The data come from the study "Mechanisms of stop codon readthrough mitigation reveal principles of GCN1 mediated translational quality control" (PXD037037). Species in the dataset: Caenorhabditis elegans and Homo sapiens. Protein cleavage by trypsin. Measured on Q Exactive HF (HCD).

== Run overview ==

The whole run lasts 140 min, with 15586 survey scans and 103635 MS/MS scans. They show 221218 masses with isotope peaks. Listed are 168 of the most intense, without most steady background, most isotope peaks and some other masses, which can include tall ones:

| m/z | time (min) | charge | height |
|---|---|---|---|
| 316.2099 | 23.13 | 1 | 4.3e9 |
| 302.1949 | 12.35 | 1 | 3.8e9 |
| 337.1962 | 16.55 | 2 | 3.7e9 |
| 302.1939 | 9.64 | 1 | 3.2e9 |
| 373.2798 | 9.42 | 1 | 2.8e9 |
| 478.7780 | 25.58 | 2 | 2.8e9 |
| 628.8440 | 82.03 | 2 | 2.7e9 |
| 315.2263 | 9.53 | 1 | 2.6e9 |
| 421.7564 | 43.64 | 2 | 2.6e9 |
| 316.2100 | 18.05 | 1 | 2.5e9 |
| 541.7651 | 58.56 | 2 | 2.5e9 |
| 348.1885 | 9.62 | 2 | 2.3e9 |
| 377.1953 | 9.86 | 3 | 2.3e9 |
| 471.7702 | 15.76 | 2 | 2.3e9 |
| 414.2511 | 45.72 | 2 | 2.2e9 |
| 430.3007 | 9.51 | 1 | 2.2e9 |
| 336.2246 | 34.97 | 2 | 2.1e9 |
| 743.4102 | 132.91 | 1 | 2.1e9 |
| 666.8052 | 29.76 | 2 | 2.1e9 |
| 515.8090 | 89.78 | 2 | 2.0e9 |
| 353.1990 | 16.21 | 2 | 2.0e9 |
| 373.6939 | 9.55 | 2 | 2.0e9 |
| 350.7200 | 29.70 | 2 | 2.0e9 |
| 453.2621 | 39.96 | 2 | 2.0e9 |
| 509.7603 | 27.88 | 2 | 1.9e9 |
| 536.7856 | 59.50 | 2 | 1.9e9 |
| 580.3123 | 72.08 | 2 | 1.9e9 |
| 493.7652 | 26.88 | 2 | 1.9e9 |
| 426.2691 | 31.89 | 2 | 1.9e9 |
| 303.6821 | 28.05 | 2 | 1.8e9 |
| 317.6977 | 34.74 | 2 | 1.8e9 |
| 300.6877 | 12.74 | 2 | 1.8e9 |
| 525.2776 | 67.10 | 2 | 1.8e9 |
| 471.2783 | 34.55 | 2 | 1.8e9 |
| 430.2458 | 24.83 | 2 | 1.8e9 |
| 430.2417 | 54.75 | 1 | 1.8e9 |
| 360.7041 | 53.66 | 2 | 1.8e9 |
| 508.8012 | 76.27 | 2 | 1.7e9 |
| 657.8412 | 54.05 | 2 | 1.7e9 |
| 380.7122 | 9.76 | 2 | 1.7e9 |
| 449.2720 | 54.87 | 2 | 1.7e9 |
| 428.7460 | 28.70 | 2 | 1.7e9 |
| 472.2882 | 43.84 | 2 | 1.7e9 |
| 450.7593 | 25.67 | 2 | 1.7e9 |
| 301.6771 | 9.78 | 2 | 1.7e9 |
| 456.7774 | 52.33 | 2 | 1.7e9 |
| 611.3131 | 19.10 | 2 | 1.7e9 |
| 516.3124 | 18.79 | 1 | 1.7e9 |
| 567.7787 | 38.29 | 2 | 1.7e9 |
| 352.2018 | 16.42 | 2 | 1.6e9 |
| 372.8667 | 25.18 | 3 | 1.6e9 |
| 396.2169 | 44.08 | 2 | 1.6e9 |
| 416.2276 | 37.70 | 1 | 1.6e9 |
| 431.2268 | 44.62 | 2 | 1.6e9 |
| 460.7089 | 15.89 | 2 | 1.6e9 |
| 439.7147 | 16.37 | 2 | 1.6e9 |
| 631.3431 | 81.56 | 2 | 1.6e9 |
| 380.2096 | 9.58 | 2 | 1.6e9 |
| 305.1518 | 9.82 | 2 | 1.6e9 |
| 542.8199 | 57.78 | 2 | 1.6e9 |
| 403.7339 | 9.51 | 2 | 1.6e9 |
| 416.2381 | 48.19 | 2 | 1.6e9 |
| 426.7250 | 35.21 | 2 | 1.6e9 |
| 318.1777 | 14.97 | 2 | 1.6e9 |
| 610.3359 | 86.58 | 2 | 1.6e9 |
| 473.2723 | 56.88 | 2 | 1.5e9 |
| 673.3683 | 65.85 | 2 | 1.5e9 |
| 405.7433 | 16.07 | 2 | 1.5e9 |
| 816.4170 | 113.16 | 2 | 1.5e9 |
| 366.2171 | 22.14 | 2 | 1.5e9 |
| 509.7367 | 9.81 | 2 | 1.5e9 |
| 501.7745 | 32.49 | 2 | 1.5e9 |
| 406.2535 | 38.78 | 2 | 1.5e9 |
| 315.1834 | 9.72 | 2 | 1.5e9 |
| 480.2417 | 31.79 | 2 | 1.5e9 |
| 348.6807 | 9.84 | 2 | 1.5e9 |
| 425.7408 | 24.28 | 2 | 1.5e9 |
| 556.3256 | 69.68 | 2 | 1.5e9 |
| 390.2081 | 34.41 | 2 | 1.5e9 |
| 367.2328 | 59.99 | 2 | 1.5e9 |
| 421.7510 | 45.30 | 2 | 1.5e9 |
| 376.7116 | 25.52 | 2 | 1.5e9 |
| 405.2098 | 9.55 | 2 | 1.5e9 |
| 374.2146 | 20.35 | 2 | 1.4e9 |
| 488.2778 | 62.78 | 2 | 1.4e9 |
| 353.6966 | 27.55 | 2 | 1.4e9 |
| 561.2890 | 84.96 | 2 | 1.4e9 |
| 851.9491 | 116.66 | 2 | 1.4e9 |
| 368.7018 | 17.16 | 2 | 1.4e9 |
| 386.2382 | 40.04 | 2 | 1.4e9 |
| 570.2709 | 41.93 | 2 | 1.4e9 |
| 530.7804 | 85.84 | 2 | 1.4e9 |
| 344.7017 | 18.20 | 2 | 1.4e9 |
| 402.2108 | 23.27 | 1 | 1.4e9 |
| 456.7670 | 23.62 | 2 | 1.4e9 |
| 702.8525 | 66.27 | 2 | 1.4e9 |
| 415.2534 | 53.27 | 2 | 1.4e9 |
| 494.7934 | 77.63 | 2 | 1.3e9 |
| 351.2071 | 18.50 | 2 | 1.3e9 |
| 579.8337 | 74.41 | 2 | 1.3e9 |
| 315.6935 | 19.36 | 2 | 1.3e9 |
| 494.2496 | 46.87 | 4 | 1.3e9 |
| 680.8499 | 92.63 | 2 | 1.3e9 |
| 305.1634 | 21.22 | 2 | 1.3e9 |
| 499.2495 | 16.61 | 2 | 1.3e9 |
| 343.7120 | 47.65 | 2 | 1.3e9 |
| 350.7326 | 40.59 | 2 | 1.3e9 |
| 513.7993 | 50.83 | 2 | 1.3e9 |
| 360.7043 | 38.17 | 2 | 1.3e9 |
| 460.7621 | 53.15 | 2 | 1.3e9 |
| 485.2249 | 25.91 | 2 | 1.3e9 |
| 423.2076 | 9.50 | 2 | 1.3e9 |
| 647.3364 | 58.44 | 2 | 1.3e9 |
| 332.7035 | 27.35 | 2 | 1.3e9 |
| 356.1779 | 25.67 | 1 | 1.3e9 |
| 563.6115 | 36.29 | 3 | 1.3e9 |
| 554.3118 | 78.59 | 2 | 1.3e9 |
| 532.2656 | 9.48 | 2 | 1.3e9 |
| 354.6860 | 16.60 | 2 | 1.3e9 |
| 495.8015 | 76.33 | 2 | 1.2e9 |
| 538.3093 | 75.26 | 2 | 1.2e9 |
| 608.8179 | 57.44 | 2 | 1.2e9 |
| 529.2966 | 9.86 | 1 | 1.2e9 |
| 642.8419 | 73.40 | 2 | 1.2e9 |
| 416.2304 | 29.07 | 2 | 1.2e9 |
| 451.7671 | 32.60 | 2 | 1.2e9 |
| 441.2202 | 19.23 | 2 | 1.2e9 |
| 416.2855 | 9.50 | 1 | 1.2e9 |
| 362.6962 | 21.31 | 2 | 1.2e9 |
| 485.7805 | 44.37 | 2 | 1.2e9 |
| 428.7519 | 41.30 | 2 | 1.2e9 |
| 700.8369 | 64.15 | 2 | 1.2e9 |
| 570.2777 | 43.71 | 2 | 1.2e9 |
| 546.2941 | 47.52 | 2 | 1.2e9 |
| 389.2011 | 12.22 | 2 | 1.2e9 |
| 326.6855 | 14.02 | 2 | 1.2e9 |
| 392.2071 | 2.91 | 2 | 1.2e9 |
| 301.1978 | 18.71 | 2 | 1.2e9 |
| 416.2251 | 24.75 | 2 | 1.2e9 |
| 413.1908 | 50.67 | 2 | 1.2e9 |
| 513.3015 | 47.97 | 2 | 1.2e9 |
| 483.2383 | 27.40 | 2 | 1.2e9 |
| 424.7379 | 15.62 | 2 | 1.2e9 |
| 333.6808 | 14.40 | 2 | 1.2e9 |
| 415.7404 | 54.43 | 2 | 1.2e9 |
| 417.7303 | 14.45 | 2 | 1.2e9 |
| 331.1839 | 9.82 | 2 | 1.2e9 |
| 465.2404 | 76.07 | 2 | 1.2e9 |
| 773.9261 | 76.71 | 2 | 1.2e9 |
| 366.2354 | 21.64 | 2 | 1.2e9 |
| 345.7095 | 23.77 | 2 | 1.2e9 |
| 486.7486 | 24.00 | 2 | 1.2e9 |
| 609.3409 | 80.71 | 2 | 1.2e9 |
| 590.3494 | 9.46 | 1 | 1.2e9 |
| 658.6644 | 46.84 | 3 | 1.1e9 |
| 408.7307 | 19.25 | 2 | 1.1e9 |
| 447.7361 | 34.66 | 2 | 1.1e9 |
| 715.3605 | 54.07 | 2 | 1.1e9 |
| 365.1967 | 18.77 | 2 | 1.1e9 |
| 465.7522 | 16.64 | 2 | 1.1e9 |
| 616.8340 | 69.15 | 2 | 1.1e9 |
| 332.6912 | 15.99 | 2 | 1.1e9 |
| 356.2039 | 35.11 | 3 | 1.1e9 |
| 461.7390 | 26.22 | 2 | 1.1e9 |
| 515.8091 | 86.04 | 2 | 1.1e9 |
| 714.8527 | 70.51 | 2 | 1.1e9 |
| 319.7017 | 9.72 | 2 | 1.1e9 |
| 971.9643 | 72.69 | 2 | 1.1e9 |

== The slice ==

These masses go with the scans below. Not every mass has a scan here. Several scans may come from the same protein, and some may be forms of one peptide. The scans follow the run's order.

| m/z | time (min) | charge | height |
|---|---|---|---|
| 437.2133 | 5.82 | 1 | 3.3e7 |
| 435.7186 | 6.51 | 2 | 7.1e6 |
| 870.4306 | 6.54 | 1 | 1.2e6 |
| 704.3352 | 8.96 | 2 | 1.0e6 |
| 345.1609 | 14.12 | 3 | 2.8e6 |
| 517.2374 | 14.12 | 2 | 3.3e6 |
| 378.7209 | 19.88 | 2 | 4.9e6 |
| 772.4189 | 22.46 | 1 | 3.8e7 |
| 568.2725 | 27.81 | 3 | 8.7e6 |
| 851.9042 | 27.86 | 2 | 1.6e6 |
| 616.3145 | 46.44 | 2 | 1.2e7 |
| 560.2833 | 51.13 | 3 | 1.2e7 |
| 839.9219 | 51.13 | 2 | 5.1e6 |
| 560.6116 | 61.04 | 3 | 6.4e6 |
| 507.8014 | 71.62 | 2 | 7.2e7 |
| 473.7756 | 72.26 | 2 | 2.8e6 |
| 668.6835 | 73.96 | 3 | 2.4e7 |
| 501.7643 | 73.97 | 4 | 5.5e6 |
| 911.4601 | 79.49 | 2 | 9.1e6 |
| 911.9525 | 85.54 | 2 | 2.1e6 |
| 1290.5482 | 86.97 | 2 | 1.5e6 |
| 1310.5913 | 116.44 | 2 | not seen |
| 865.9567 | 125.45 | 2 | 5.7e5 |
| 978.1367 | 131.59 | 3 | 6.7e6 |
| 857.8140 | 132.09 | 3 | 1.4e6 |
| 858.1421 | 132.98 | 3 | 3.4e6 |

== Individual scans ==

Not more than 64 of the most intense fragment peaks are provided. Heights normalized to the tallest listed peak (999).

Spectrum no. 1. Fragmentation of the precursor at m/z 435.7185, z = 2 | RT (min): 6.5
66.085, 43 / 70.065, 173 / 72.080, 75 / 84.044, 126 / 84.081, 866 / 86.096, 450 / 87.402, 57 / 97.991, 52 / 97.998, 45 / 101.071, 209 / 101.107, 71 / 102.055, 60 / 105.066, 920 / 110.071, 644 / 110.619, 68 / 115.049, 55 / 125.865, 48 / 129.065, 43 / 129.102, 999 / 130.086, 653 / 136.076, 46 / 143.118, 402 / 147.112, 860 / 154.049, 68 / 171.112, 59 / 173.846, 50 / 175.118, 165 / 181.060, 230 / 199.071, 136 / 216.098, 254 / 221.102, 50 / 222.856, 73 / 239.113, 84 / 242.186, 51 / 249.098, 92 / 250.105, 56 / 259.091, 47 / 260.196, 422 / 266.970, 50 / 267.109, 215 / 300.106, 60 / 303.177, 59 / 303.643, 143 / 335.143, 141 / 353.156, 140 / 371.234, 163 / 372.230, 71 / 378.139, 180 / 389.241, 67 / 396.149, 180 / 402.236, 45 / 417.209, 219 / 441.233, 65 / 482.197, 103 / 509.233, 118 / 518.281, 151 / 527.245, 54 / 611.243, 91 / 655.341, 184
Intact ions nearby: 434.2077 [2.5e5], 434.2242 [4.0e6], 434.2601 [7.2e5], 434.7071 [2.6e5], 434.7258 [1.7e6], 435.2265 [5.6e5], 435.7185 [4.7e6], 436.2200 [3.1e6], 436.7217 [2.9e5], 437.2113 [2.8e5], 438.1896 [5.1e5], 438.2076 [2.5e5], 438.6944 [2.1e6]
Plausible peptides:
1) SQHEELK (confidence 99%)
From: Golgi integral membrane protein 4 (GOLIM4, O00461, Homo sapiens)
Marked peaks: {"129.102": "y1-H2O", "84.081": "K-NH3 immonium", "147.112": "y1", "130.086": "y1-NH3", "110.071": "H immonium", "86.096": "L/I immonium", "260.196": "y2", "216.098": "b2", "101.071": "Q immonium", "655.341": "y5", "396.149": "int. HEE", "378.139": "int. HEE-H2O", "518.281": "y4", "335.143": "b3-H2O", "353.156": "b3", "199.071": "b2-NH3", "84.044": "E-H2O immonium", "509.233": "int. HEEL", "482.197": "b4", "611.243": "b5", "101.107": "K immonium", "389.241": "y3", "102.055": "E immonium", "242.186": "y2-H2O"}

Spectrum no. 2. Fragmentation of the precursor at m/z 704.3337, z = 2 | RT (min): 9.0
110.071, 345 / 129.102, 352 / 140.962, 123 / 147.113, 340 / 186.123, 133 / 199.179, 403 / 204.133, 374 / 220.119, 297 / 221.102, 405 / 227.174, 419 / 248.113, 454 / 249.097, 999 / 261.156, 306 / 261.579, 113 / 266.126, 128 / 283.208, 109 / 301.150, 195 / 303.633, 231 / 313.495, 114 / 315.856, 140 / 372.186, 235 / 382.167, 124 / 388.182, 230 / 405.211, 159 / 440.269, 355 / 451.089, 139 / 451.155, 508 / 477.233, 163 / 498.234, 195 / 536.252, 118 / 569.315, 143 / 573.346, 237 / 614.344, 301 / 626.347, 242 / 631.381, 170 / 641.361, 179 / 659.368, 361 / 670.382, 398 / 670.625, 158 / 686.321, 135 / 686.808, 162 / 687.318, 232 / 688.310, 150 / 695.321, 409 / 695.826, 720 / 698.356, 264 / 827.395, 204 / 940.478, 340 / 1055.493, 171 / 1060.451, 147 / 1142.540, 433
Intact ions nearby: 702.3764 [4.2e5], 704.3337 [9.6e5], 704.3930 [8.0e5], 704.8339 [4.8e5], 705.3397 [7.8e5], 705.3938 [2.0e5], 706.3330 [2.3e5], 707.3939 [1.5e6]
Plausible peptides:
1) QHSDLEEEHRK (confidence 99%)
From: Golgi integral membrane protein 4 (GOLIM4, O00461, Homo sapiens)
Marked peaks: {"249.097": "b2-NH3", "695.826": "parent-NH3^2+", "451.155": "b4-NH3", "248.113": "b2-H2O", "1142.540": "y9", "695.321": "parent-H2O^2+", "440.269": "y3", "129.102": "y1-H2O", "110.071": "H immonium", "940.478": "y7", "147.113": "y1", "698.356": "y5", "827.395": "y6", "1055.493": "y8", "569.315": "y4", "266.126": "b2"}

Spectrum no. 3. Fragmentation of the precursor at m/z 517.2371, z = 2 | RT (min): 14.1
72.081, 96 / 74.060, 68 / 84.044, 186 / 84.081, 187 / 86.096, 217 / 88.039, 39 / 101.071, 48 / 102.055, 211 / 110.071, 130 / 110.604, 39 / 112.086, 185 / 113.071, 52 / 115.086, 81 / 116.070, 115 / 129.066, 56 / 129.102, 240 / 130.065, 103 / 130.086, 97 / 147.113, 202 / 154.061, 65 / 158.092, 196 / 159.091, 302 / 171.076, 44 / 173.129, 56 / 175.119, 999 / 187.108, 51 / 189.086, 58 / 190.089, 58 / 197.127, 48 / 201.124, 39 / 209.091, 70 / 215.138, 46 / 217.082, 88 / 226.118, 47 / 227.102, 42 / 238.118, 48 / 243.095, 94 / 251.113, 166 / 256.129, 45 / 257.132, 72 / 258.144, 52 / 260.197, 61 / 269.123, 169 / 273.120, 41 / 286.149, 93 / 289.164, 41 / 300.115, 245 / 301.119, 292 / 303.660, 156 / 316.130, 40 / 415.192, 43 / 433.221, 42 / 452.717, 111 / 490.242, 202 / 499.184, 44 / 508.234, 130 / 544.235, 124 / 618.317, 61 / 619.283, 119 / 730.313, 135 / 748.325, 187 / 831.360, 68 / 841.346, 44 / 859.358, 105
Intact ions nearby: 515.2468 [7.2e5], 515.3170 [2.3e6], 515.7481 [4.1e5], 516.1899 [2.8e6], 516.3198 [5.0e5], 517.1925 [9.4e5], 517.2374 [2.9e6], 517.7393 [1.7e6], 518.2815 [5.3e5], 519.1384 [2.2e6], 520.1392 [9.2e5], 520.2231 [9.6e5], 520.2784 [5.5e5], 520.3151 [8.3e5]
Plausible peptides:
1) EREEWER (confidence 99%)
From: CLK4-associating serine/arginine rich protein (CLASRP, Q8N2M8, Homo sapiens)
Marked peaks: {"175.119": "y1", "159.091": "W immonium", "102.055": "a1", "490.242": "y3", "158.092": "y1-NH3", "748.325": "y5", "84.044": "E-H2O immonium", "112.086": "R-NH3 immonium", "269.123": "b2-NH3", "730.313": "b5", "508.234": "parent-H2O^2+", "544.235": "b4", "619.283": "y4", "452.717": "y6^2+", "859.358": "b6", "286.149": "b2", "831.360": "a6", "841.346": "b6-H2O", "415.192": "b3", "316.130": "int. EW"}

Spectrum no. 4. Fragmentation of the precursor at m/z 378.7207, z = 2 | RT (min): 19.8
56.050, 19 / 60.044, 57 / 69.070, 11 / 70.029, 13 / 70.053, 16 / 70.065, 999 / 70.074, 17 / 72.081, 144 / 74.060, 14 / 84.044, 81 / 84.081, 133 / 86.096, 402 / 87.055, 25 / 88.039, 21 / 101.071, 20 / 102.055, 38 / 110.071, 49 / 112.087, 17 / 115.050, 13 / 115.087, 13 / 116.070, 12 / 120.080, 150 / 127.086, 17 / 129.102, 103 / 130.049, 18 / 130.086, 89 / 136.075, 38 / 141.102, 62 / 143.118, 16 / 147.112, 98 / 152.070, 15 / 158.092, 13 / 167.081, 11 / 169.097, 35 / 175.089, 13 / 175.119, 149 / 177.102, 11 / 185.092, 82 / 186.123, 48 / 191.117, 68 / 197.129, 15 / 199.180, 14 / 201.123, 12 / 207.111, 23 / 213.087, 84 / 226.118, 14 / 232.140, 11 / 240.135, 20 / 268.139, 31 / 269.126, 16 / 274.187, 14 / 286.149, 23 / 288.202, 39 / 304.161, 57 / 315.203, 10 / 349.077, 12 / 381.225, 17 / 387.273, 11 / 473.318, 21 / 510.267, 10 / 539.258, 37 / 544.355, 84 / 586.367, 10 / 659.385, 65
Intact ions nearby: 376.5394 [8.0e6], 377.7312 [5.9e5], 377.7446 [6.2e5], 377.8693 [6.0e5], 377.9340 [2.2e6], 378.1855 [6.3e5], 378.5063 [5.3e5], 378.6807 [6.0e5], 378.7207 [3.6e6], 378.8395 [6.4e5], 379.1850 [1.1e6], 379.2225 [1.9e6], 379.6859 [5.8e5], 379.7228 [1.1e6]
Plausible peptides:
1) [Gln->pyro-Glu]-QTARGLK (confidence 60%)
2) another sequence or form (confidence 40%)
From: Protein CLEC16A homolog (gop-1, P46578, Caenorhabditis elegans), if the peptide is right
Marked peaks: {"86.096": "L/I immonium", "84.081": "K-NH3 immonium", "129.102": "y1-H2O", "147.112": "y1", "130.086": "y1-NH3", "544.355": "y5", "213.087": "b2", "185.092": "a2", "84.044": "a1", "473.318": "y4", "101.071": "Q immonium", "112.087": "R-NH3 immonium", "74.060": "T immonium"}

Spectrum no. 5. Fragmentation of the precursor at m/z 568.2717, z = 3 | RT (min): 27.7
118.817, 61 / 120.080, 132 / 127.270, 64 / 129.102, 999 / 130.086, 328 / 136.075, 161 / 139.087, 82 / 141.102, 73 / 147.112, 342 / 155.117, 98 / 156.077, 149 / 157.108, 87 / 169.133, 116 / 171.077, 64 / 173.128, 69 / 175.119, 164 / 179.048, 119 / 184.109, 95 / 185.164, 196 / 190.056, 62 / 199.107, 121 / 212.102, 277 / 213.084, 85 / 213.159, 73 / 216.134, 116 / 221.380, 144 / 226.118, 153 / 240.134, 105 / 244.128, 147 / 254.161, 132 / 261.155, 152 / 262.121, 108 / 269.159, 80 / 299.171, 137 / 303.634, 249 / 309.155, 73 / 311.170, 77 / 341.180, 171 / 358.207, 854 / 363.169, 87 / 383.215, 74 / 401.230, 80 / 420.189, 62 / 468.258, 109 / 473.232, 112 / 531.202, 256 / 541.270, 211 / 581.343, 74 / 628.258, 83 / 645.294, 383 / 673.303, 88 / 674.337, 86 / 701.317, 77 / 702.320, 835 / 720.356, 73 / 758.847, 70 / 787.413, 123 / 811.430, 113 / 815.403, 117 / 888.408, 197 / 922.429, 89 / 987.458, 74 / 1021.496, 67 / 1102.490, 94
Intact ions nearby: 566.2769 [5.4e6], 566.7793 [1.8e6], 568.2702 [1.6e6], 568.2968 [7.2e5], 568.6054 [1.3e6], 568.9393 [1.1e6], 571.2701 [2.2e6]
Plausible peptides:
1) RPFEDGLGDDKDPNK (confidence 99%)
From: Spermatid perinuclear RNA-binding protein (STRBP, Q96SI9, Homo sapiens)
Marked peaks: {"129.102": "y1-H2O", "358.207": "y3", "702.320": "b6", "645.294": "b5", "147.112": "y1", "130.086": "y1-NH3", "212.102": "int. PN", "888.408": "y8", "341.180": "y3-NH3", "261.155": "y2", "244.128": "y2-NH3", "254.161": "b2", "120.080": "F immonium", "787.413": "a7", "815.403": "b7", "473.232": "y4", "184.109": "int. PN-CO", "673.303": "b12^2+", "401.230": "b3", "383.215": "b3-H2O", "987.458": "b9"}

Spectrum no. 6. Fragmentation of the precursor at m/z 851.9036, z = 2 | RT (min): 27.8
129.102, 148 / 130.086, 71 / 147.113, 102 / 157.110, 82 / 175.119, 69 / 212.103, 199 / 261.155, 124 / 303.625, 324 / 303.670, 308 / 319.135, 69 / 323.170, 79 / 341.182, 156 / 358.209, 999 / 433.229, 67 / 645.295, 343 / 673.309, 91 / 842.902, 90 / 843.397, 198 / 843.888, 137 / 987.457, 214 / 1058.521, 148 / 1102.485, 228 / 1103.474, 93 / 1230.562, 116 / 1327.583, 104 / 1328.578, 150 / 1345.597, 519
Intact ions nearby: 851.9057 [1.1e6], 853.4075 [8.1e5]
The same neutral mass as scan 5, at another charge and at about the same time. Shared peaks include that scan's b5, b9, b12^2+, y1, y2 and y3.
Plausible peptides:
1) RPFEDGLGDDKDPNK (confidence 99%)
From: Spermatid perinuclear RNA-binding protein (STRBP, Q96SI9, Homo sapiens)
Marked peaks: {"358.209": "y3", "1345.597": "b12", "645.295": "b5", "1102.485": "b10", "987.457": "b9", "212.103": "int. PN", "843.397": "parent-NH3^2+", "341.182": "y3-NH3", "1328.578": "b12-NH3", "1058.521": "y10", "129.102": "y1-H2O", "261.155": "y2", "1230.562": "b11", "1327.583": "b12-H2O", "147.113": "y1", "673.309": "b12^2+", "842.902": "parent-H2O^2+", "130.086": "y1-NH3"}

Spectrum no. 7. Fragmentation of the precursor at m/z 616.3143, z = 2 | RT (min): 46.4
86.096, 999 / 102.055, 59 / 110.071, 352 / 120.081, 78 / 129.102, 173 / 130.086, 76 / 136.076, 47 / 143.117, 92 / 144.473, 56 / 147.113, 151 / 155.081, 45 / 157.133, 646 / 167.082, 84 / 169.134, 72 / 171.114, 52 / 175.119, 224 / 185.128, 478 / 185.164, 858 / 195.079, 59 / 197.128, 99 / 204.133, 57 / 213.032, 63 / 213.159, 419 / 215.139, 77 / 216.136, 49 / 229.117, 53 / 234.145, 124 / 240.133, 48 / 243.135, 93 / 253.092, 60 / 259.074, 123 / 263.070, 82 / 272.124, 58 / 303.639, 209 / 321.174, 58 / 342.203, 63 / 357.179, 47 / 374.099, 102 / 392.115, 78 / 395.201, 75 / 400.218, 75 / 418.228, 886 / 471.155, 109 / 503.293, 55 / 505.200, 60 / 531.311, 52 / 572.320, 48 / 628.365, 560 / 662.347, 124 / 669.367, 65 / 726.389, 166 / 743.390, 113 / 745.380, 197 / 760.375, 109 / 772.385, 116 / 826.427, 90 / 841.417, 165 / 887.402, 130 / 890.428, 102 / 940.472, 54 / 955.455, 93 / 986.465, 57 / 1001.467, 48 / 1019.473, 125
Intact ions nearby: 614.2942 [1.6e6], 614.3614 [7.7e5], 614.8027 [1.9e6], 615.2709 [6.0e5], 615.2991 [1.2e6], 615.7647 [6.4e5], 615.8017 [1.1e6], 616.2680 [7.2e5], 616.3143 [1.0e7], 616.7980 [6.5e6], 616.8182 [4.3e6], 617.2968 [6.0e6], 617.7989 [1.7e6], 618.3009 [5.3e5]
Plausible peptides:
1) VLEM[Oxidation]DPLPSSK (confidence 99%)
From: Spermatid perinuclear RNA-binding protein (STRBP, Q96SI9, Homo sapiens)
Marked peaks: {"86.096": "L/I immonium", "418.228": "y4", "185.164": "a2", "628.365": "y6", "213.159": "b2", "129.102": "y1-H2O", "147.113": "y1", "1019.473": "y9", "234.145": "y2", "743.390": "y7", "374.099": "int. EM[Oxidation]D-H2O", "890.428": "y8", "243.135": "int. LE", "826.427": "y8-CH4SO", "263.070": "int. M[Oxidation]D", "392.115": "int. EM[Oxidation]D", "215.139": "int. LE-CO", "130.086": "y1-NH3", "400.218": "y4-H2O", "342.203": "b3", "102.055": "E immonium", "321.174": "y3", "272.124": "int. PSS", "531.311": "y5", "216.136": "y2-H2O", "1001.467": "y9-H2O"}

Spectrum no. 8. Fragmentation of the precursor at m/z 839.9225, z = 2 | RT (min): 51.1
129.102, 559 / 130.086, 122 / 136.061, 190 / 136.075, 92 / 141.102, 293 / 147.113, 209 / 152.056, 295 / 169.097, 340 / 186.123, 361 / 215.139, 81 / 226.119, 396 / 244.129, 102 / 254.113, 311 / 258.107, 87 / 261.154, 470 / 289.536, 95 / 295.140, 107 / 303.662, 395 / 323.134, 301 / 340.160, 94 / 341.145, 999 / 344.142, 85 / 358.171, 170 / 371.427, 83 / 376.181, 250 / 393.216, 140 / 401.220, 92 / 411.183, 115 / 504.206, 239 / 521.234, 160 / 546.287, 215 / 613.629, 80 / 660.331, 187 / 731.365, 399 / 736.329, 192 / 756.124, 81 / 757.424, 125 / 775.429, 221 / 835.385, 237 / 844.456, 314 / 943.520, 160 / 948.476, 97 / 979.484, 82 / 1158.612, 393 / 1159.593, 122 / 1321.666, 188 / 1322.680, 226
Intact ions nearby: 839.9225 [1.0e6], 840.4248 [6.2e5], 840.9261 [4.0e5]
Plausible peptides:
1) DGK[Carbamidomethyl]YSQVLANGLDNK (confidence 70%)
2) another sequence or form (confidence 30%)
From: Small ribosomal subunit protein uS13 (RPS18, P62269, Homo sapiens), if the peptide is right
Marked peaks: {"341.145": "b3-NH3", "129.102": "y1-H2O", "261.154": "y2", "731.365": "y7", "1158.612": "y11", "844.456": "y8", "376.181": "y3", "504.206": "b4-NH3", "835.385": "b7", "1322.680": "y12 iso1", "546.287": "y5", "147.113": "y1", "736.329": "b6", "1321.666": "y12", "660.331": "y6", "358.171": "b3", "521.234": "b4", "943.520": "y9", "130.086": "y1-NH3", "244.129": "y2-NH3", "948.476": "b8", "340.160": "b3-H2O", "136.075": "Y immonium"}

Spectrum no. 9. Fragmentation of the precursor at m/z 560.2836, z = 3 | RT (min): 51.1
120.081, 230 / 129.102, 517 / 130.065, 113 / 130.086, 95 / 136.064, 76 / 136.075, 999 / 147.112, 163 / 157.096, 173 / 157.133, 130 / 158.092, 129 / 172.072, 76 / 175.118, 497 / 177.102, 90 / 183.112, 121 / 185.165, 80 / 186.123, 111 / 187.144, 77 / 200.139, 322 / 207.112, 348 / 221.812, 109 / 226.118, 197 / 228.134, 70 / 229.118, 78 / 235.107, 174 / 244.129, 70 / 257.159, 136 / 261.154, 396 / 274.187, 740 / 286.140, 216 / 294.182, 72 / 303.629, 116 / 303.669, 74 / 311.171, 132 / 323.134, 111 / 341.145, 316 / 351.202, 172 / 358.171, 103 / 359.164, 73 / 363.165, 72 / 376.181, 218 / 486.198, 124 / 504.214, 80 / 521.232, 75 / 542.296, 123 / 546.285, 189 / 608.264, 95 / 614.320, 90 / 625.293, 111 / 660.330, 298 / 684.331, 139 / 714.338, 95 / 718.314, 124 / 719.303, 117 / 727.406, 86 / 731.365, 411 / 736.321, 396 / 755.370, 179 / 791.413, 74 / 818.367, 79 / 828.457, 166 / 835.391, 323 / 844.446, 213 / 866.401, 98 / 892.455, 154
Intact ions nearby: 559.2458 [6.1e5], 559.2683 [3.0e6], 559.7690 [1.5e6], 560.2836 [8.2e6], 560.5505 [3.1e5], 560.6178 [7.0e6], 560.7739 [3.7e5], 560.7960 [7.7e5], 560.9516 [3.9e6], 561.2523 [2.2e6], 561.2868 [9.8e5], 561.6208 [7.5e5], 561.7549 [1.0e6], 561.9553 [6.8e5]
Plausible peptides:
1) DGK[Carbamidomethyl]YSQVLANGLDNK (confidence 60%)
2) [Carbamidomethyl]-DGKYSQVLANGLDNK (confidence 15%)
3) another sequence or form (confidence 25%)
From: Small ribosomal subunit protein uS13 (RPS18, P62269, Homo sapiens), if the peptide is right
Marked peaks, assuming the first: {"136.075": "Y immonium", "129.102": "y1-H2O", "731.365": "y7", "261.154": "y2", "736.321": "b6", "835.391": "b7", "200.139": "int. QV-CO", "341.145": "b3-NH3", "660.330": "y6", "376.181": "y3", "286.140": "int. GLD", "844.446": "y8", "546.285": "y5", "147.112": "y1", "718.314": "b6-H2O", "358.171": "b3", "130.086": "y1-NH3", "714.338": "y7-NH3", "608.264": "b5", "818.367": "b7-NH3", "229.118": "int. LD", "172.072": "int. NG", "521.232": "b4", "228.134": "int. QV", "244.129": "y2-NH3"}

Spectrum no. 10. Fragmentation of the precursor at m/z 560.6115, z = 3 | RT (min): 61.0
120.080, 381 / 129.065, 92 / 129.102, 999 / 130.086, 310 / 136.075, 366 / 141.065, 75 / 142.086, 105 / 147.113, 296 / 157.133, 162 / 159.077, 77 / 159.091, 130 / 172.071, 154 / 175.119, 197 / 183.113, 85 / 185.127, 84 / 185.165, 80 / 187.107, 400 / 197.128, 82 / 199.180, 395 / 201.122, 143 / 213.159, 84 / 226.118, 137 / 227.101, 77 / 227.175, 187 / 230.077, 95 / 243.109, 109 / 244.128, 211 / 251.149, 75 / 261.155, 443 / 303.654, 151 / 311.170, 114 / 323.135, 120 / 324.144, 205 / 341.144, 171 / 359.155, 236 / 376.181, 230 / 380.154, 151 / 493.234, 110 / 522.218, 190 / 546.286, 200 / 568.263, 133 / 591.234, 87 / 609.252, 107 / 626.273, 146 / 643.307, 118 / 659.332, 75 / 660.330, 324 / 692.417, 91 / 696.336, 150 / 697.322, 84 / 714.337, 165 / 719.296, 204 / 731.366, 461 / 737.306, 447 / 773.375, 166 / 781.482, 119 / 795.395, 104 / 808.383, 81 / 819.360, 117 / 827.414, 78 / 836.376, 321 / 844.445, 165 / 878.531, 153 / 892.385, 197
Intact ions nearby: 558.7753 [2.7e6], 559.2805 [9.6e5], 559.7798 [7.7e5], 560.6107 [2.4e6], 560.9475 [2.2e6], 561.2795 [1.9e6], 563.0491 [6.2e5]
Plausible peptides:
1) DGK[Carboxymethyl]YSQVLANGLDNK (confidence 70%)
2) another sequence or form (confidence 30%)
From: Small ribosomal subunit protein uS13 (RPS18, P62269, Homo sapiens), if the peptide is right
Marked peaks: {"129.102": "y1-H2O", "731.366": "y7", "737.306": "b6", "261.155": "y2", "136.075": "Y immonium", "660.330": "y6", "836.376": "b7", "130.086": "y1-NH3", "147.113": "y1", "359.155": "b3", "376.181": "y3", "244.128": "y2-NH3", "719.296": "b6-H2O", "546.286": "y5", "522.218": "b4", "341.144": "b3-H2O", "844.445": "y8", "714.337": "y7-NH3", "157.133": "int. LA-CO", "172.071": "int. NG", "643.307": "y6-NH3", "243.109": "int. ANG", "609.252": "b5", "230.077": "int. DN", "591.234": "b5-H2O", "185.127": "int. LA", "213.159": "int. VL", "808.383": "a7", "185.165": "int. VL-CO"}

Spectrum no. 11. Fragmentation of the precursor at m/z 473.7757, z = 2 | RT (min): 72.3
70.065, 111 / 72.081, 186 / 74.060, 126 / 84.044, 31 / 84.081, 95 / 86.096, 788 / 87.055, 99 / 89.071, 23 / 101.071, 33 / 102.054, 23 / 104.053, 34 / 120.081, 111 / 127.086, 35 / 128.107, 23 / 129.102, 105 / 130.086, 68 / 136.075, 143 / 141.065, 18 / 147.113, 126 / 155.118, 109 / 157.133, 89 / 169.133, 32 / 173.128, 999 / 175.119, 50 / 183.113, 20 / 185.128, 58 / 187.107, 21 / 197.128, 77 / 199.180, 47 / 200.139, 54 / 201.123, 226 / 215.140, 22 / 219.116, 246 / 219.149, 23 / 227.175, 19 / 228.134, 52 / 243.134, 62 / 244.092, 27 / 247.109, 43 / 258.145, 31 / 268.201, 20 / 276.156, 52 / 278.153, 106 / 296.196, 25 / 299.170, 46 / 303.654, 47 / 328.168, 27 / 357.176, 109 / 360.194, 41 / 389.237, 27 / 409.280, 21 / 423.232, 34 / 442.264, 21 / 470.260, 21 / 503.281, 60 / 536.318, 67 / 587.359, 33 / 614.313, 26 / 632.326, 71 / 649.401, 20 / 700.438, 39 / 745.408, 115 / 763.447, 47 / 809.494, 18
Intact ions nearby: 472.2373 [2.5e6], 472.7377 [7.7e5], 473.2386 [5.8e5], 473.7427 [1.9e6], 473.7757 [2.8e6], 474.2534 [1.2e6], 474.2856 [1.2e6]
Plausible peptides:
1) M[Oxidation]VLLPVMK (confidence 95%)
From: Spermatid perinuclear RNA-binding protein (STRBP, Q96SI9, Homo sapiens)
Marked peaks: {"86.096": "L/I immonium", "219.116": "a2", "72.081": "V immonium", "147.113": "y1", "70.065": "P immonium", "278.153": "y2", "129.102": "y1-H2O", "84.081": "K-NH3 immonium", "130.086": "y1-NH3", "247.109": "b2", "360.194": "b3", "700.438": "y6", "104.053": "M immonium", "587.359": "y5", "328.168": "int. PVM", "296.196": "b3-CH4SO", "409.280": "b4-CH4SO", "183.113": "b2-CH4SO"}

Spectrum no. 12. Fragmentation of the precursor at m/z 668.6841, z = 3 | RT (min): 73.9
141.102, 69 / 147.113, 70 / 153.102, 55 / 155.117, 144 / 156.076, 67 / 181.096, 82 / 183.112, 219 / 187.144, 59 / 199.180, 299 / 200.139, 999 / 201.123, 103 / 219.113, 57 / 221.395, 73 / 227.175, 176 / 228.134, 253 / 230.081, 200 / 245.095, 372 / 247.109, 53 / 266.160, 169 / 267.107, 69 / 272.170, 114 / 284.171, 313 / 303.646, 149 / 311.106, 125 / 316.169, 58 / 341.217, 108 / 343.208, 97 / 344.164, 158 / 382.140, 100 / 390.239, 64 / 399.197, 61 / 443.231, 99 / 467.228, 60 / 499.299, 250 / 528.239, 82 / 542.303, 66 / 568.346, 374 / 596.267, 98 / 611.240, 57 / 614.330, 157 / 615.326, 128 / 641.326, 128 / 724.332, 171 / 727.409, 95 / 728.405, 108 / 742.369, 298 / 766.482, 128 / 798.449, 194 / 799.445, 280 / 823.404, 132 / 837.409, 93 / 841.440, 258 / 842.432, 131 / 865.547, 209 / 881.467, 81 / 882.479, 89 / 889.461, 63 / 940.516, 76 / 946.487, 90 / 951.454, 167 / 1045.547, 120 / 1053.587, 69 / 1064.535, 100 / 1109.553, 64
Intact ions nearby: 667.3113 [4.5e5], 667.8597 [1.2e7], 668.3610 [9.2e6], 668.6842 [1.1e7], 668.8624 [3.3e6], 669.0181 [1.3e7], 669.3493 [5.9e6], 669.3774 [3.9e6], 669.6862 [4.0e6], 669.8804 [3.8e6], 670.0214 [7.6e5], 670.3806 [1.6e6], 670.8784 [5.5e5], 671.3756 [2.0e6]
Plausible peptides:
1) NLLSEHEQLVVTLEDHK (confidence 99%)
From: Golgi integral membrane protein 4 (GOLIM4, O00461, Homo sapiens)
Marked peaks: {"200.139": "a2", "284.171": "y2", "742.369": "y6", "841.440": "y7", "228.134": "b2", "266.160": "y2-H2O", "951.454": "b8", "823.404": "b7", "641.326": "y5", "341.217": "b3", "1064.535": "b9", "528.239": "y4", "940.516": "y8", "147.113": "y1", "1053.587": "y9", "399.197": "y3", "467.228": "b8-H2O^2+"}
Probably co-isolated: LLYM[Oxidation]AIDGVAPR [z=2] - b2 227.175, y2 272.170, y3 343.208, b3 390.239, y5 499.299, y7 727.409, y8 798.449

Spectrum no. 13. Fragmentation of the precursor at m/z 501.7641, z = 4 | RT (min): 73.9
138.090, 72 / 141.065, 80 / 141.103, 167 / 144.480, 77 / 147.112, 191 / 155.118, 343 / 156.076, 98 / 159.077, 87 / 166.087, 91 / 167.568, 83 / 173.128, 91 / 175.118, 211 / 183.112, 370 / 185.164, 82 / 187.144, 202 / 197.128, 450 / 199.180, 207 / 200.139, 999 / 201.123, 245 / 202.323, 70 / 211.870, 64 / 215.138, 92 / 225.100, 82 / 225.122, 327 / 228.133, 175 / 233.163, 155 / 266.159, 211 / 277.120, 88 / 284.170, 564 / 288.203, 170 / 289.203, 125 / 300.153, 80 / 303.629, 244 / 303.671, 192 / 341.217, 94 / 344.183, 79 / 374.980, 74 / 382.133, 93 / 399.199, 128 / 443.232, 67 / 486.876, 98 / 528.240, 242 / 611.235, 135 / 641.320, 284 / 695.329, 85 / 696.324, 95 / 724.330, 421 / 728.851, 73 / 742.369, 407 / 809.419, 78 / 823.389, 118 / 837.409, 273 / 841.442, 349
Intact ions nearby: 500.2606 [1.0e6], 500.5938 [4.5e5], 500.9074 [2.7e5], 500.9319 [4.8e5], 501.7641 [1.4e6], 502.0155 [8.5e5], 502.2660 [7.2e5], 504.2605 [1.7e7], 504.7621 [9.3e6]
The same neutral mass as scan 12, in a different charge state and at about the same time. The peaks in common include that scan's b7, y1, y2, y3, y4, y5, y6 and y7.
Plausible peptides:
1) NLLSEHEQLVVTLEDHK (confidence 99%)
From: Golgi integral membrane protein 4 (GOLIM4, O00461, Homo sapiens)
Marked peaks: {"200.139": "a2", "284.170": "y2", "742.369": "y6", "841.442": "y7", "641.320": "y5", "528.240": "y4", "266.159": "y2-H2O", "147.112": "y1", "228.133": "b2", "399.199": "y3", "823.389": "b7", "341.217": "b3", "382.133": "int. EDH"}

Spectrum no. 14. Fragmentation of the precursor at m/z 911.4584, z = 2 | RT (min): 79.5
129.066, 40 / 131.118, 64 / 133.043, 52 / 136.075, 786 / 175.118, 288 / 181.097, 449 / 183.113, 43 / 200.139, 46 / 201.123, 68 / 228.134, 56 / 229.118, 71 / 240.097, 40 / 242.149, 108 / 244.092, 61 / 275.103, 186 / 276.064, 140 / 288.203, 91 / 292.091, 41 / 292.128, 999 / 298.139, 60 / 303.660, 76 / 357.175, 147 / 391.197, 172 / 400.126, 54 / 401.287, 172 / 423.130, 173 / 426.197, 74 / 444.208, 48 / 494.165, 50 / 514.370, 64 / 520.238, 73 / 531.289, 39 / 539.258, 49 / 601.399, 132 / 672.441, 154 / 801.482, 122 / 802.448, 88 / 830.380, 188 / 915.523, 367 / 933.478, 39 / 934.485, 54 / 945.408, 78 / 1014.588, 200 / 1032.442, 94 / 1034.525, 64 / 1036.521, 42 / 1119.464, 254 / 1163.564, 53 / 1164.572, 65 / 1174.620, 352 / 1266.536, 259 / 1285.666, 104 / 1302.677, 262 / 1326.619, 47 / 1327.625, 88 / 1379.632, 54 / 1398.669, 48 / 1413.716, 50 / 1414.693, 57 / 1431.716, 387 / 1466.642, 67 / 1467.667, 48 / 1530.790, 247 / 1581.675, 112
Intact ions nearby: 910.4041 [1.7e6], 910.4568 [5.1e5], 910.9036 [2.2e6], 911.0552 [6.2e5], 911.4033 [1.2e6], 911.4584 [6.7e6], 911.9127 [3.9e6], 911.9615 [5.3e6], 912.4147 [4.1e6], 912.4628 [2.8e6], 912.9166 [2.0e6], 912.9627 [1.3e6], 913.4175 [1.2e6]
Plausible peptides:
1) YQVEQC[Carbamidomethyl]VNEASIIIR (confidence 99%)
From: Spermatid perinuclear RNA-binding protein (STRBP, Q96SI9, Homo sapiens)
Marked peaks: {"292.128": "b2", "136.075": "Y immonium", "1431.716": "y12", "915.523": "y8", "1174.620": "y10", "175.118": "y1", "1302.677": "y11", "1530.790": "y13", "1014.588": "y9", "275.103": "b2-NH3", "391.197": "b3", "401.287": "y3", "672.441": "y6", "357.175": "int. QVE", "601.399": "y5", "801.482": "y7", "1285.666": "y11-NH3", "288.203": "y2", "520.238": "b4", "229.118": "int. VE", "201.123": "int. SI", "514.370": "y4", "244.092": "int. NE", "1414.693": "y12-NH3", "228.134": "int. QV", "133.043": "C(cam) immonium", "1413.716": "y12-H2O", "200.139": "int. QV-CO", "183.113": "int. SI-H2O"}

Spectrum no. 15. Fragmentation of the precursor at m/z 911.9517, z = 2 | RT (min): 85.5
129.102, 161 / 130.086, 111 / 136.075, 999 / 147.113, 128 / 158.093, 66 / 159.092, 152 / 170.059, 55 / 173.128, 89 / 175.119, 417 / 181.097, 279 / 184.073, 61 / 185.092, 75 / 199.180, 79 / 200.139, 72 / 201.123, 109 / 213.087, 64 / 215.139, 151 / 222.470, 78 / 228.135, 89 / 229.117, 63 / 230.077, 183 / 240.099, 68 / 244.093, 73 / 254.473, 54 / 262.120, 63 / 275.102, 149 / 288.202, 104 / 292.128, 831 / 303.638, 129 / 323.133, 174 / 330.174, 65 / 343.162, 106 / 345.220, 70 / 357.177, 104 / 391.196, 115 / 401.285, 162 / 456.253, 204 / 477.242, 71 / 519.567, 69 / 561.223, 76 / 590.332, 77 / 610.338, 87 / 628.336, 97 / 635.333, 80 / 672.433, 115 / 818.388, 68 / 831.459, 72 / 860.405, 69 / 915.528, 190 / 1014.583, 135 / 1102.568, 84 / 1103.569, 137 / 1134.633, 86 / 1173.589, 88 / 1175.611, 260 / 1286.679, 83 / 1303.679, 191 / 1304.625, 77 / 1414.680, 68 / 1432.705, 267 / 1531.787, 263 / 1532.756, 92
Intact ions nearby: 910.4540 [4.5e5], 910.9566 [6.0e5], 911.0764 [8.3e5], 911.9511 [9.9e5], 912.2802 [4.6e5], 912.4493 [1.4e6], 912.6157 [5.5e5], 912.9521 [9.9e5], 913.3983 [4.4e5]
Against scan 14, the neutral mass is about 0.99 Da heavier. The peaks in common include scan 14's b2, b3, y1, y2, y3, y6, y8 and y9. Shifted by that mass: scan 14's y11 to 1303.679, y12 to 1432.705, y13 to 1531.787.
Plausible peptides:
1) YQVEQ[Deamidated]C[Carbamidomethyl]VNEASIIIR (confidence 90%)
From: Spermatid perinuclear RNA-binding protein (STRBP, Q96SI9, Homo sapiens)
Marked peaks: {"136.075": "Y immonium", "292.128": "b2", "175.119": "y1", "1432.705": "y12", "1531.787": "y13", "1303.679": "y11", "915.528": "y8", "401.285": "y3", "275.102": "b2-NH3", "1014.583": "y9", "391.196": "b3", "672.433": "y6", "201.123": "int. SI", "343.162": "int. VNE", "357.177": "int. QVE", "288.202": "y2", "173.128": "int. SI-CO", "228.135": "int. QV", "244.093": "int. NE", "200.139": "int. QV-CO", "1414.680": "y12-H2O", "158.093": "y1-NH3", "229.117": "int. VE"}

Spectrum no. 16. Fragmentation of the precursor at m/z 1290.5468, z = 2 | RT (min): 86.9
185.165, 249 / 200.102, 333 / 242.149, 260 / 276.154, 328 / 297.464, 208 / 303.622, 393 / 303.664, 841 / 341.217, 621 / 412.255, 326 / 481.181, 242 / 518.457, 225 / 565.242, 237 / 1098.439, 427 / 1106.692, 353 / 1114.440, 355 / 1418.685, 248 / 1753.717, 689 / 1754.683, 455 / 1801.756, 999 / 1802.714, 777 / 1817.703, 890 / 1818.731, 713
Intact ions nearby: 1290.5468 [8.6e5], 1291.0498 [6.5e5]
Plausible peptides:
1) VLQAMGYPTGFDADIEC[Carbamidomethyl]M[Oxidation]SSDEK (confidence 90%)
From: Spermatid perinuclear RNA-binding protein (STRBP, Q96SI9, Homo sapiens)
Marked peaks: {"1817.703": "y16", "1753.717": "y16-CH4SO", "341.217": "b3", "1114.440": "y9", "276.154": "y2", "412.255": "b4", "185.165": "a2", "565.242": "y5"}

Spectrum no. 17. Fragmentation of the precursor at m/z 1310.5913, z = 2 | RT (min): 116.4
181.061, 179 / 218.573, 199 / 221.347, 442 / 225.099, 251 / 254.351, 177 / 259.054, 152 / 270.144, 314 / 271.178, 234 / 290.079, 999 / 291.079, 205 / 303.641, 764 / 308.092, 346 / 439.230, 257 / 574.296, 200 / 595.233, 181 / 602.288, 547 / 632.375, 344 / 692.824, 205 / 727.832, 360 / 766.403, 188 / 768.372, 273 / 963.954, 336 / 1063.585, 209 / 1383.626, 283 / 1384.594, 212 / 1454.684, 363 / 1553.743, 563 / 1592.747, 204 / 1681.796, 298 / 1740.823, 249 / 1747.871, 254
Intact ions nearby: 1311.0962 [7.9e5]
Plausible peptides:
1) HSTIYPSPEELEAVQNMVSTVEC[Carbamidomethyl] (confidence 90%)
From: Spermatid perinuclear RNA-binding protein (STRBP, Q96SI9, Homo sapiens)
Marked peaks: {"290.079": "y2-H2O", "1553.743": "b14", "602.288": "b5", "1454.684": "b13", "727.832": "b13^2+", "308.092": "y2", "963.954": "b17^2+", "1681.796": "b15", "1383.626": "b12", "768.372": "b7-H2O", "439.230": "b4", "225.099": "b2", "574.296": "a5", "595.233": "y5"}

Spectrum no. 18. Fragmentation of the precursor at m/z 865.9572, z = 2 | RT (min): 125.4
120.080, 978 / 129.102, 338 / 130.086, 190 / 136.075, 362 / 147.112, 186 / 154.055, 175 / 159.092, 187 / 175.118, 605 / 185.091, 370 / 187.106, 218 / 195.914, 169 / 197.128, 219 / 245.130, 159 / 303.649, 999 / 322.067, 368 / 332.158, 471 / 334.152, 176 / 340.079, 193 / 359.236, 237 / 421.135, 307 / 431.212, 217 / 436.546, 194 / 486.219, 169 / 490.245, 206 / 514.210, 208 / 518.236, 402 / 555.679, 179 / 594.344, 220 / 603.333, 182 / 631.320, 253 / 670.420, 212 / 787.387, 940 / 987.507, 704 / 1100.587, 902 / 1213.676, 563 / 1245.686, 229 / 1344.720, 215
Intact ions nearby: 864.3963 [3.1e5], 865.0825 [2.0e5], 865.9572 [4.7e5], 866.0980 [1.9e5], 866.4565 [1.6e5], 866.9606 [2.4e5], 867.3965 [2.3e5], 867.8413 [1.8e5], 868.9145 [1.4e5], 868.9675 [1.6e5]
Plausible peptides:
1) SPFWILSIPSEDIAR (confidence 99%)
From: tRNA (guanine(10)-N(2))-methyltransferase TRMT11 (TRMT11, Q7Z4G4, Homo sapiens)
Marked peaks: {"120.080": "F immonium", "787.387": "y7", "1100.587": "y10", "987.507": "y9", "175.118": "y1", "1213.676": "y11", "332.158": "b3", "518.236": "b4", "185.091": "b2", "631.320": "b5", "359.236": "y3", "490.245": "a4", "159.092": "W immonium", "334.152": "int. FW"}

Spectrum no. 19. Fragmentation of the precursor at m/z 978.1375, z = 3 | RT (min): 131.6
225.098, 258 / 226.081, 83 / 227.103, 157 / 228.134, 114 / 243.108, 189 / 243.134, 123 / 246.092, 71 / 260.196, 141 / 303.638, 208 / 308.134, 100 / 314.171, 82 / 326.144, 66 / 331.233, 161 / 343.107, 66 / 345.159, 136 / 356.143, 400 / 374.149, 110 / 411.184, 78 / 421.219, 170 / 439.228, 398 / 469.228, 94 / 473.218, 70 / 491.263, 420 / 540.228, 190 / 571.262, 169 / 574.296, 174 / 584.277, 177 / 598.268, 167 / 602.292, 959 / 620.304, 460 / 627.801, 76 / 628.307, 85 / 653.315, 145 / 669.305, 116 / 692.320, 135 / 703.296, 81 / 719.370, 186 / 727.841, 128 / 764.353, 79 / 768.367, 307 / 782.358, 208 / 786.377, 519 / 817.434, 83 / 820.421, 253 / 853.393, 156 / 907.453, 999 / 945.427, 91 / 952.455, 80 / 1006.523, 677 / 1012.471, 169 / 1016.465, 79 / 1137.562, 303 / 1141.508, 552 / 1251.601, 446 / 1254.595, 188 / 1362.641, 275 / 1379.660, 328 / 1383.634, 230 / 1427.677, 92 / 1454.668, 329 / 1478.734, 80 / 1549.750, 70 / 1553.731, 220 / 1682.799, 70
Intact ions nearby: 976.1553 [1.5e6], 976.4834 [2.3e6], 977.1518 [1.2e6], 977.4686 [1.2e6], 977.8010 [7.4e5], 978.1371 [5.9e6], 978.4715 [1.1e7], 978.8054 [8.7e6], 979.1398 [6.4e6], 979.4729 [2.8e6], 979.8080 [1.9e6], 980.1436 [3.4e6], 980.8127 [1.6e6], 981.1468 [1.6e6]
Compared with scan 17, this peptide measures about 312.22 Da heavier. The peaks in common include scan 17's b2, b4, b5, b12, b13, b13^2+ and b14. Shifted by that mass: that scan's y2 to 620.304 (y5 here), y5 to 907.453 (y8 here).
Plausible peptides:
1) HSTIYPSPEELEAVQNMVSTVEC[Carbamidomethyl]ALK (confidence 99%)
From: Spermatid perinuclear RNA-binding protein (STRBP, Q96SI9, Homo sapiens)
Marked peaks: {"907.453": "y8", "602.292": "b5", "1006.523": "y9", "1141.508": "b10", "786.377": "b7", "620.304": "y5", "1251.601": "y11", "491.263": "y4", "356.143": "int. PEE", "439.228": "b4", "1454.668": "b13", "1379.660": "y12", "768.367": "b7-H2O", "1137.562": "y10", "1362.641": "y12-NH3", "225.098": "b2", "820.421": "y7", "1383.634": "b12", "1553.731": "b14", "540.228": "int. PSPEE", "243.108": "int. QN", "1254.595": "b11", "719.370": "y6", "584.277": "b5-H2O", "574.296": "a5", "421.219": "b4-H2O", "571.262": "b10^2+", "1012.471": "b9", "598.268": "int. PEELE", "331.233": "y3", "227.103": "int. PE", "653.315": "int. PSPEEL", "260.196": "y2", "345.159": "int. NMV", "692.320": "b12^2+", "727.841": "b13^2+", "243.134": "int. EL", "669.305": "int. PEELEA", "228.134": "int. VQ", "374.149": "int. QNM", "308.134": "b3-H2O", "469.228": "int. PEEL", "628.307": "b11^2+ iso1", "314.171": "int. LEA", "952.455": "y17-NH3^2+", "1478.734": "y13", "411.184": "int. PSPE", "627.801": "b11^2+", "473.218": "int. VQNM", "1549.750": "y14", "326.144": "b3"}

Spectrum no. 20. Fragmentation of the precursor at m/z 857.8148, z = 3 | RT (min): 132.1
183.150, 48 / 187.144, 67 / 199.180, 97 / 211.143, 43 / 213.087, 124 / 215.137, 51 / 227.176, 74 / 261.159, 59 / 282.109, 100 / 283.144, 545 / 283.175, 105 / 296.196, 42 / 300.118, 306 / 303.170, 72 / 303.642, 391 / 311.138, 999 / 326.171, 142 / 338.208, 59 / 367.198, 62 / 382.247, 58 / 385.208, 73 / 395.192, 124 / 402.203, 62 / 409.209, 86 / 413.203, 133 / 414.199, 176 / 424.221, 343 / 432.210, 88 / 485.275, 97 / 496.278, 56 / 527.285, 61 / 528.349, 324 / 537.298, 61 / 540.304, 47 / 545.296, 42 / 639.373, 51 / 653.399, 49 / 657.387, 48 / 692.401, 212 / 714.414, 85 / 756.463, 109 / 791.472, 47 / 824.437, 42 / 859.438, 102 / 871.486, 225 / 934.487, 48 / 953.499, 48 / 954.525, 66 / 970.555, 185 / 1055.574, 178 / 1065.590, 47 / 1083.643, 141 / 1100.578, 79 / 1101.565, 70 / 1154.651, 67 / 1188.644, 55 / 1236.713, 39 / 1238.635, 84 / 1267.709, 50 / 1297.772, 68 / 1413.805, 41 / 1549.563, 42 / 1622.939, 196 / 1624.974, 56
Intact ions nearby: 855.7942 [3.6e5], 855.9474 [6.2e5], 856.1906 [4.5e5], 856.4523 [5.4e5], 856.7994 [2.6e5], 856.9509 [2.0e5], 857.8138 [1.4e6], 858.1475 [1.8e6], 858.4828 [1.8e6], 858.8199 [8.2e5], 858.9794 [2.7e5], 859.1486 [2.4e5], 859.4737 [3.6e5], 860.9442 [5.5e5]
Plausible peptides:
1) YFILPDSLPLDTLLVDVEPK[Carbamidomethyl]VK (confidence 65%)
2) YFILPDSLPLDTLLVDVEPKVK[Carbamidomethyl] (confidence 5%)
3) another sequence or form (confidence 30%)
From: Small nuclear ribonucleoprotein Sm D1 (SNRPD1, P62314, Homo sapiens), if the peptide is right
Marked peaks, assuming the first: {"311.138": "b2", "283.144": "a2", "424.221": "b3", "528.349": "y4", "300.118": "int. PDS", "871.486": "y7", "1622.939": "y14", "970.555": "y8", "326.171": "int. LPD", "1083.643": "y9", "413.203": "int. LPDS", "213.087": "int. PD", "756.463": "y6", "283.175": "int. PK[Carbamidomethyl]", "282.109": "int. PDS-H2O", "199.180": "int. IL-CO", "227.176": "int. IL", "1297.772": "y11", "187.144": "int. TL-CO", "537.298": "b4", "261.159": "int. FI", "639.373": "y5-H2O", "215.137": "int. TL", "183.150": "int. LP-CO", "657.387": "y5", "540.304": "int. PLDTL", "1065.590": "y19-H2O^2+", "211.143": "int. LP"}

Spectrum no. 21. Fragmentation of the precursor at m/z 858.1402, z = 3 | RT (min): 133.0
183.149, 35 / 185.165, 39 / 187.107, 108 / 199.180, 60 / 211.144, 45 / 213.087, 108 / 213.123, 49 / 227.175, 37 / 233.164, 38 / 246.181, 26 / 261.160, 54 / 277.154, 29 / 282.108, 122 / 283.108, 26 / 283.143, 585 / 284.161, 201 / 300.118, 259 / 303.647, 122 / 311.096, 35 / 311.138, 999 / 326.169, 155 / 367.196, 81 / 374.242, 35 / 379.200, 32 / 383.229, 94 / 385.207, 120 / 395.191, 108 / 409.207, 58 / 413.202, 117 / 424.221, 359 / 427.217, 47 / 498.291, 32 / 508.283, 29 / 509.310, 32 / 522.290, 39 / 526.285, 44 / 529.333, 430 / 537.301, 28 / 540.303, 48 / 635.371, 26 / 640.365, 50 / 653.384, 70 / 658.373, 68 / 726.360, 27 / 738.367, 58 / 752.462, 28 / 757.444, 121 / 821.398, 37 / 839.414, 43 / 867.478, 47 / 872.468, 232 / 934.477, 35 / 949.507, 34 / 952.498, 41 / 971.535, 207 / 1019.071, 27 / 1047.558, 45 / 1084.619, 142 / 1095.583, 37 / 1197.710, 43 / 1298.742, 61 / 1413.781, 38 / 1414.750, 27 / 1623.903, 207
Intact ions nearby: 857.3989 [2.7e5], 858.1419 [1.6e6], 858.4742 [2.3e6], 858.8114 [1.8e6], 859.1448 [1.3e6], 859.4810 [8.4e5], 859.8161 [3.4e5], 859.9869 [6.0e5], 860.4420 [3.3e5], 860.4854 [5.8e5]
Plausible peptides:
1) YFILPDSLPLDTLLVDVEPK[Carboxymethyl]VK (confidence 70%)
2) another sequence or form (confidence 30%)
From: Small nuclear ribonucleoprotein Sm D1 (SNRPD1, P62314, Homo sapiens), if the peptide is right
Marked peaks: {"311.138": "b2", "283.143": "a2", "529.333": "y4", "424.221": "b3", "300.118": "int. PDS", "872.468": "y7", "1623.903": "y14", "971.535": "y8", "284.161": "int. PK[Carboxymethyl]", "326.169": "int. LPD", "1084.619": "y9", "282.108": "int. PDS-H2O", "757.444": "y6", "413.202": "int. EPK[Carboxymethyl]", "395.191": "int. EPK[Carboxymethyl]-H2O", "213.087": "int. PD", "383.229": "int. PK[Carboxymethyl]V", "653.384": "int. PLDTLL", "658.373": "y5", "1298.742": "y11", "199.180": "int. IL-CO", "261.160": "int. FI", "640.365": "y5-H2O", "540.303": "int. PLDTL", "427.217": "int. PLDT", "211.144": "int. LP", "1197.710": "y10", "233.164": "int. FI-CO", "1413.781": "y12", "227.175": "int. IL", "183.149": "int. LP-CO", "374.242": "int. FIL", "949.507": "b8", "509.310": "a4", "537.301": "b4", "246.181": "y2"}

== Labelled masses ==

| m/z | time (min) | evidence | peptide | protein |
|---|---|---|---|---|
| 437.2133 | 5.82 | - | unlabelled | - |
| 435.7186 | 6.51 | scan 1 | SQHEELK | GOLIM4 |
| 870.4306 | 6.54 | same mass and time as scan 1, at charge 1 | SQHEELK | GOLIM4 |
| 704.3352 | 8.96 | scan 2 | QHSDLEEEHRK | GOLIM4 |
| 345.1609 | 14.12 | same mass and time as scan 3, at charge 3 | EREEWER | CLASRP |
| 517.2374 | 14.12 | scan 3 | EREEWER | CLASRP |
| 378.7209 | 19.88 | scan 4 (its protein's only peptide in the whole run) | [Gln->pyro-Glu]-QTARGLK (uncertain) | gop-1, if the peptide is right (rests on one peptide) |
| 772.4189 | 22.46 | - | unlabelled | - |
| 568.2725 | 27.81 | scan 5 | RPFEDGLGDDKDPNK | STRBP |
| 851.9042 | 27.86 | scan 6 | RPFEDGLGDDKDPNK | STRBP |
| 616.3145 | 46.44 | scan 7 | VLEM[Oxidation]DPLPSSK | STRBP |
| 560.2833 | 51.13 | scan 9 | DGK[Carbamidomethyl]YSQVLANGLDNK (uncertain) | RPS18, if the peptide is right |
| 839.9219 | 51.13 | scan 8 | DGK[Carbamidomethyl]YSQVLANGLDNK (uncertain) | RPS18, if the peptide is right |
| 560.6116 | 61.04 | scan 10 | DGK[Carboxymethyl]YSQVLANGLDNK (uncertain) | RPS18, if the peptide is right |
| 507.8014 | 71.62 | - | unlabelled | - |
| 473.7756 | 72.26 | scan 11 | M[Oxidation]VLLPVMK | STRBP |
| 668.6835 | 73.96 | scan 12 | NLLSEHEQLVVTLEDHK | GOLIM4 |
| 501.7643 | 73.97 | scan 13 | NLLSEHEQLVVTLEDHK | GOLIM4 |
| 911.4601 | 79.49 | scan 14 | YQVEQC[Carbamidomethyl]VNEASIIIR | STRBP |
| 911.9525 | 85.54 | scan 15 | YQVEQ[Deamidated]C[Carbamidomethyl]VNEASIIIR | STRBP |
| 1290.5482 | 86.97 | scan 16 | VLQAMGYPTGFDADIEC[Carbamidomethyl]M[Oxidation]SSDEK | STRBP |
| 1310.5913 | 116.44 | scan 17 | HSTIYPSPEELEAVQNMVSTVEC[Carbamidomethyl] | STRBP |
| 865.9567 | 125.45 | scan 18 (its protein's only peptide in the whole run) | SPFWILSIPSEDIAR | TRMT11 (rests on one peptide) |
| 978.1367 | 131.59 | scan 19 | HSTIYPSPEELEAVQNMVSTVEC[Carbamidomethyl]ALK | STRBP |
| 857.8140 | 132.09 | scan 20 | YFILPDSLPLDTLLVDVEPK[Carbamidomethyl]VK (uncertain) | SNRPD1, if the peptide is right |
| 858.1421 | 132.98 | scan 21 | YFILPDSLPLDTLLVDVEPK[Carboxymethyl]VK (uncertain) | SNRPD1, if the peptide is right |

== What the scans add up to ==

- Scans 1, 2, 12 and 13: 3 peptides of Golgi integral membrane protein 4 (GOLIM4, O00461, Homo sapiens). These scans cover residues 123-129, 131-141 and 205-221 of its 696 residues.
- Scans 5, 6, 7, 11, 14, 15, 16, 17 and 19: 7 peptides of Spermatid perinuclear RNA-binding protein (STRBP, Q96SI9, Homo sapiens). These scans cover residues 18-43, 137-151, 325-335, 357-371, 447-469 and 653-660 of its 672 residues.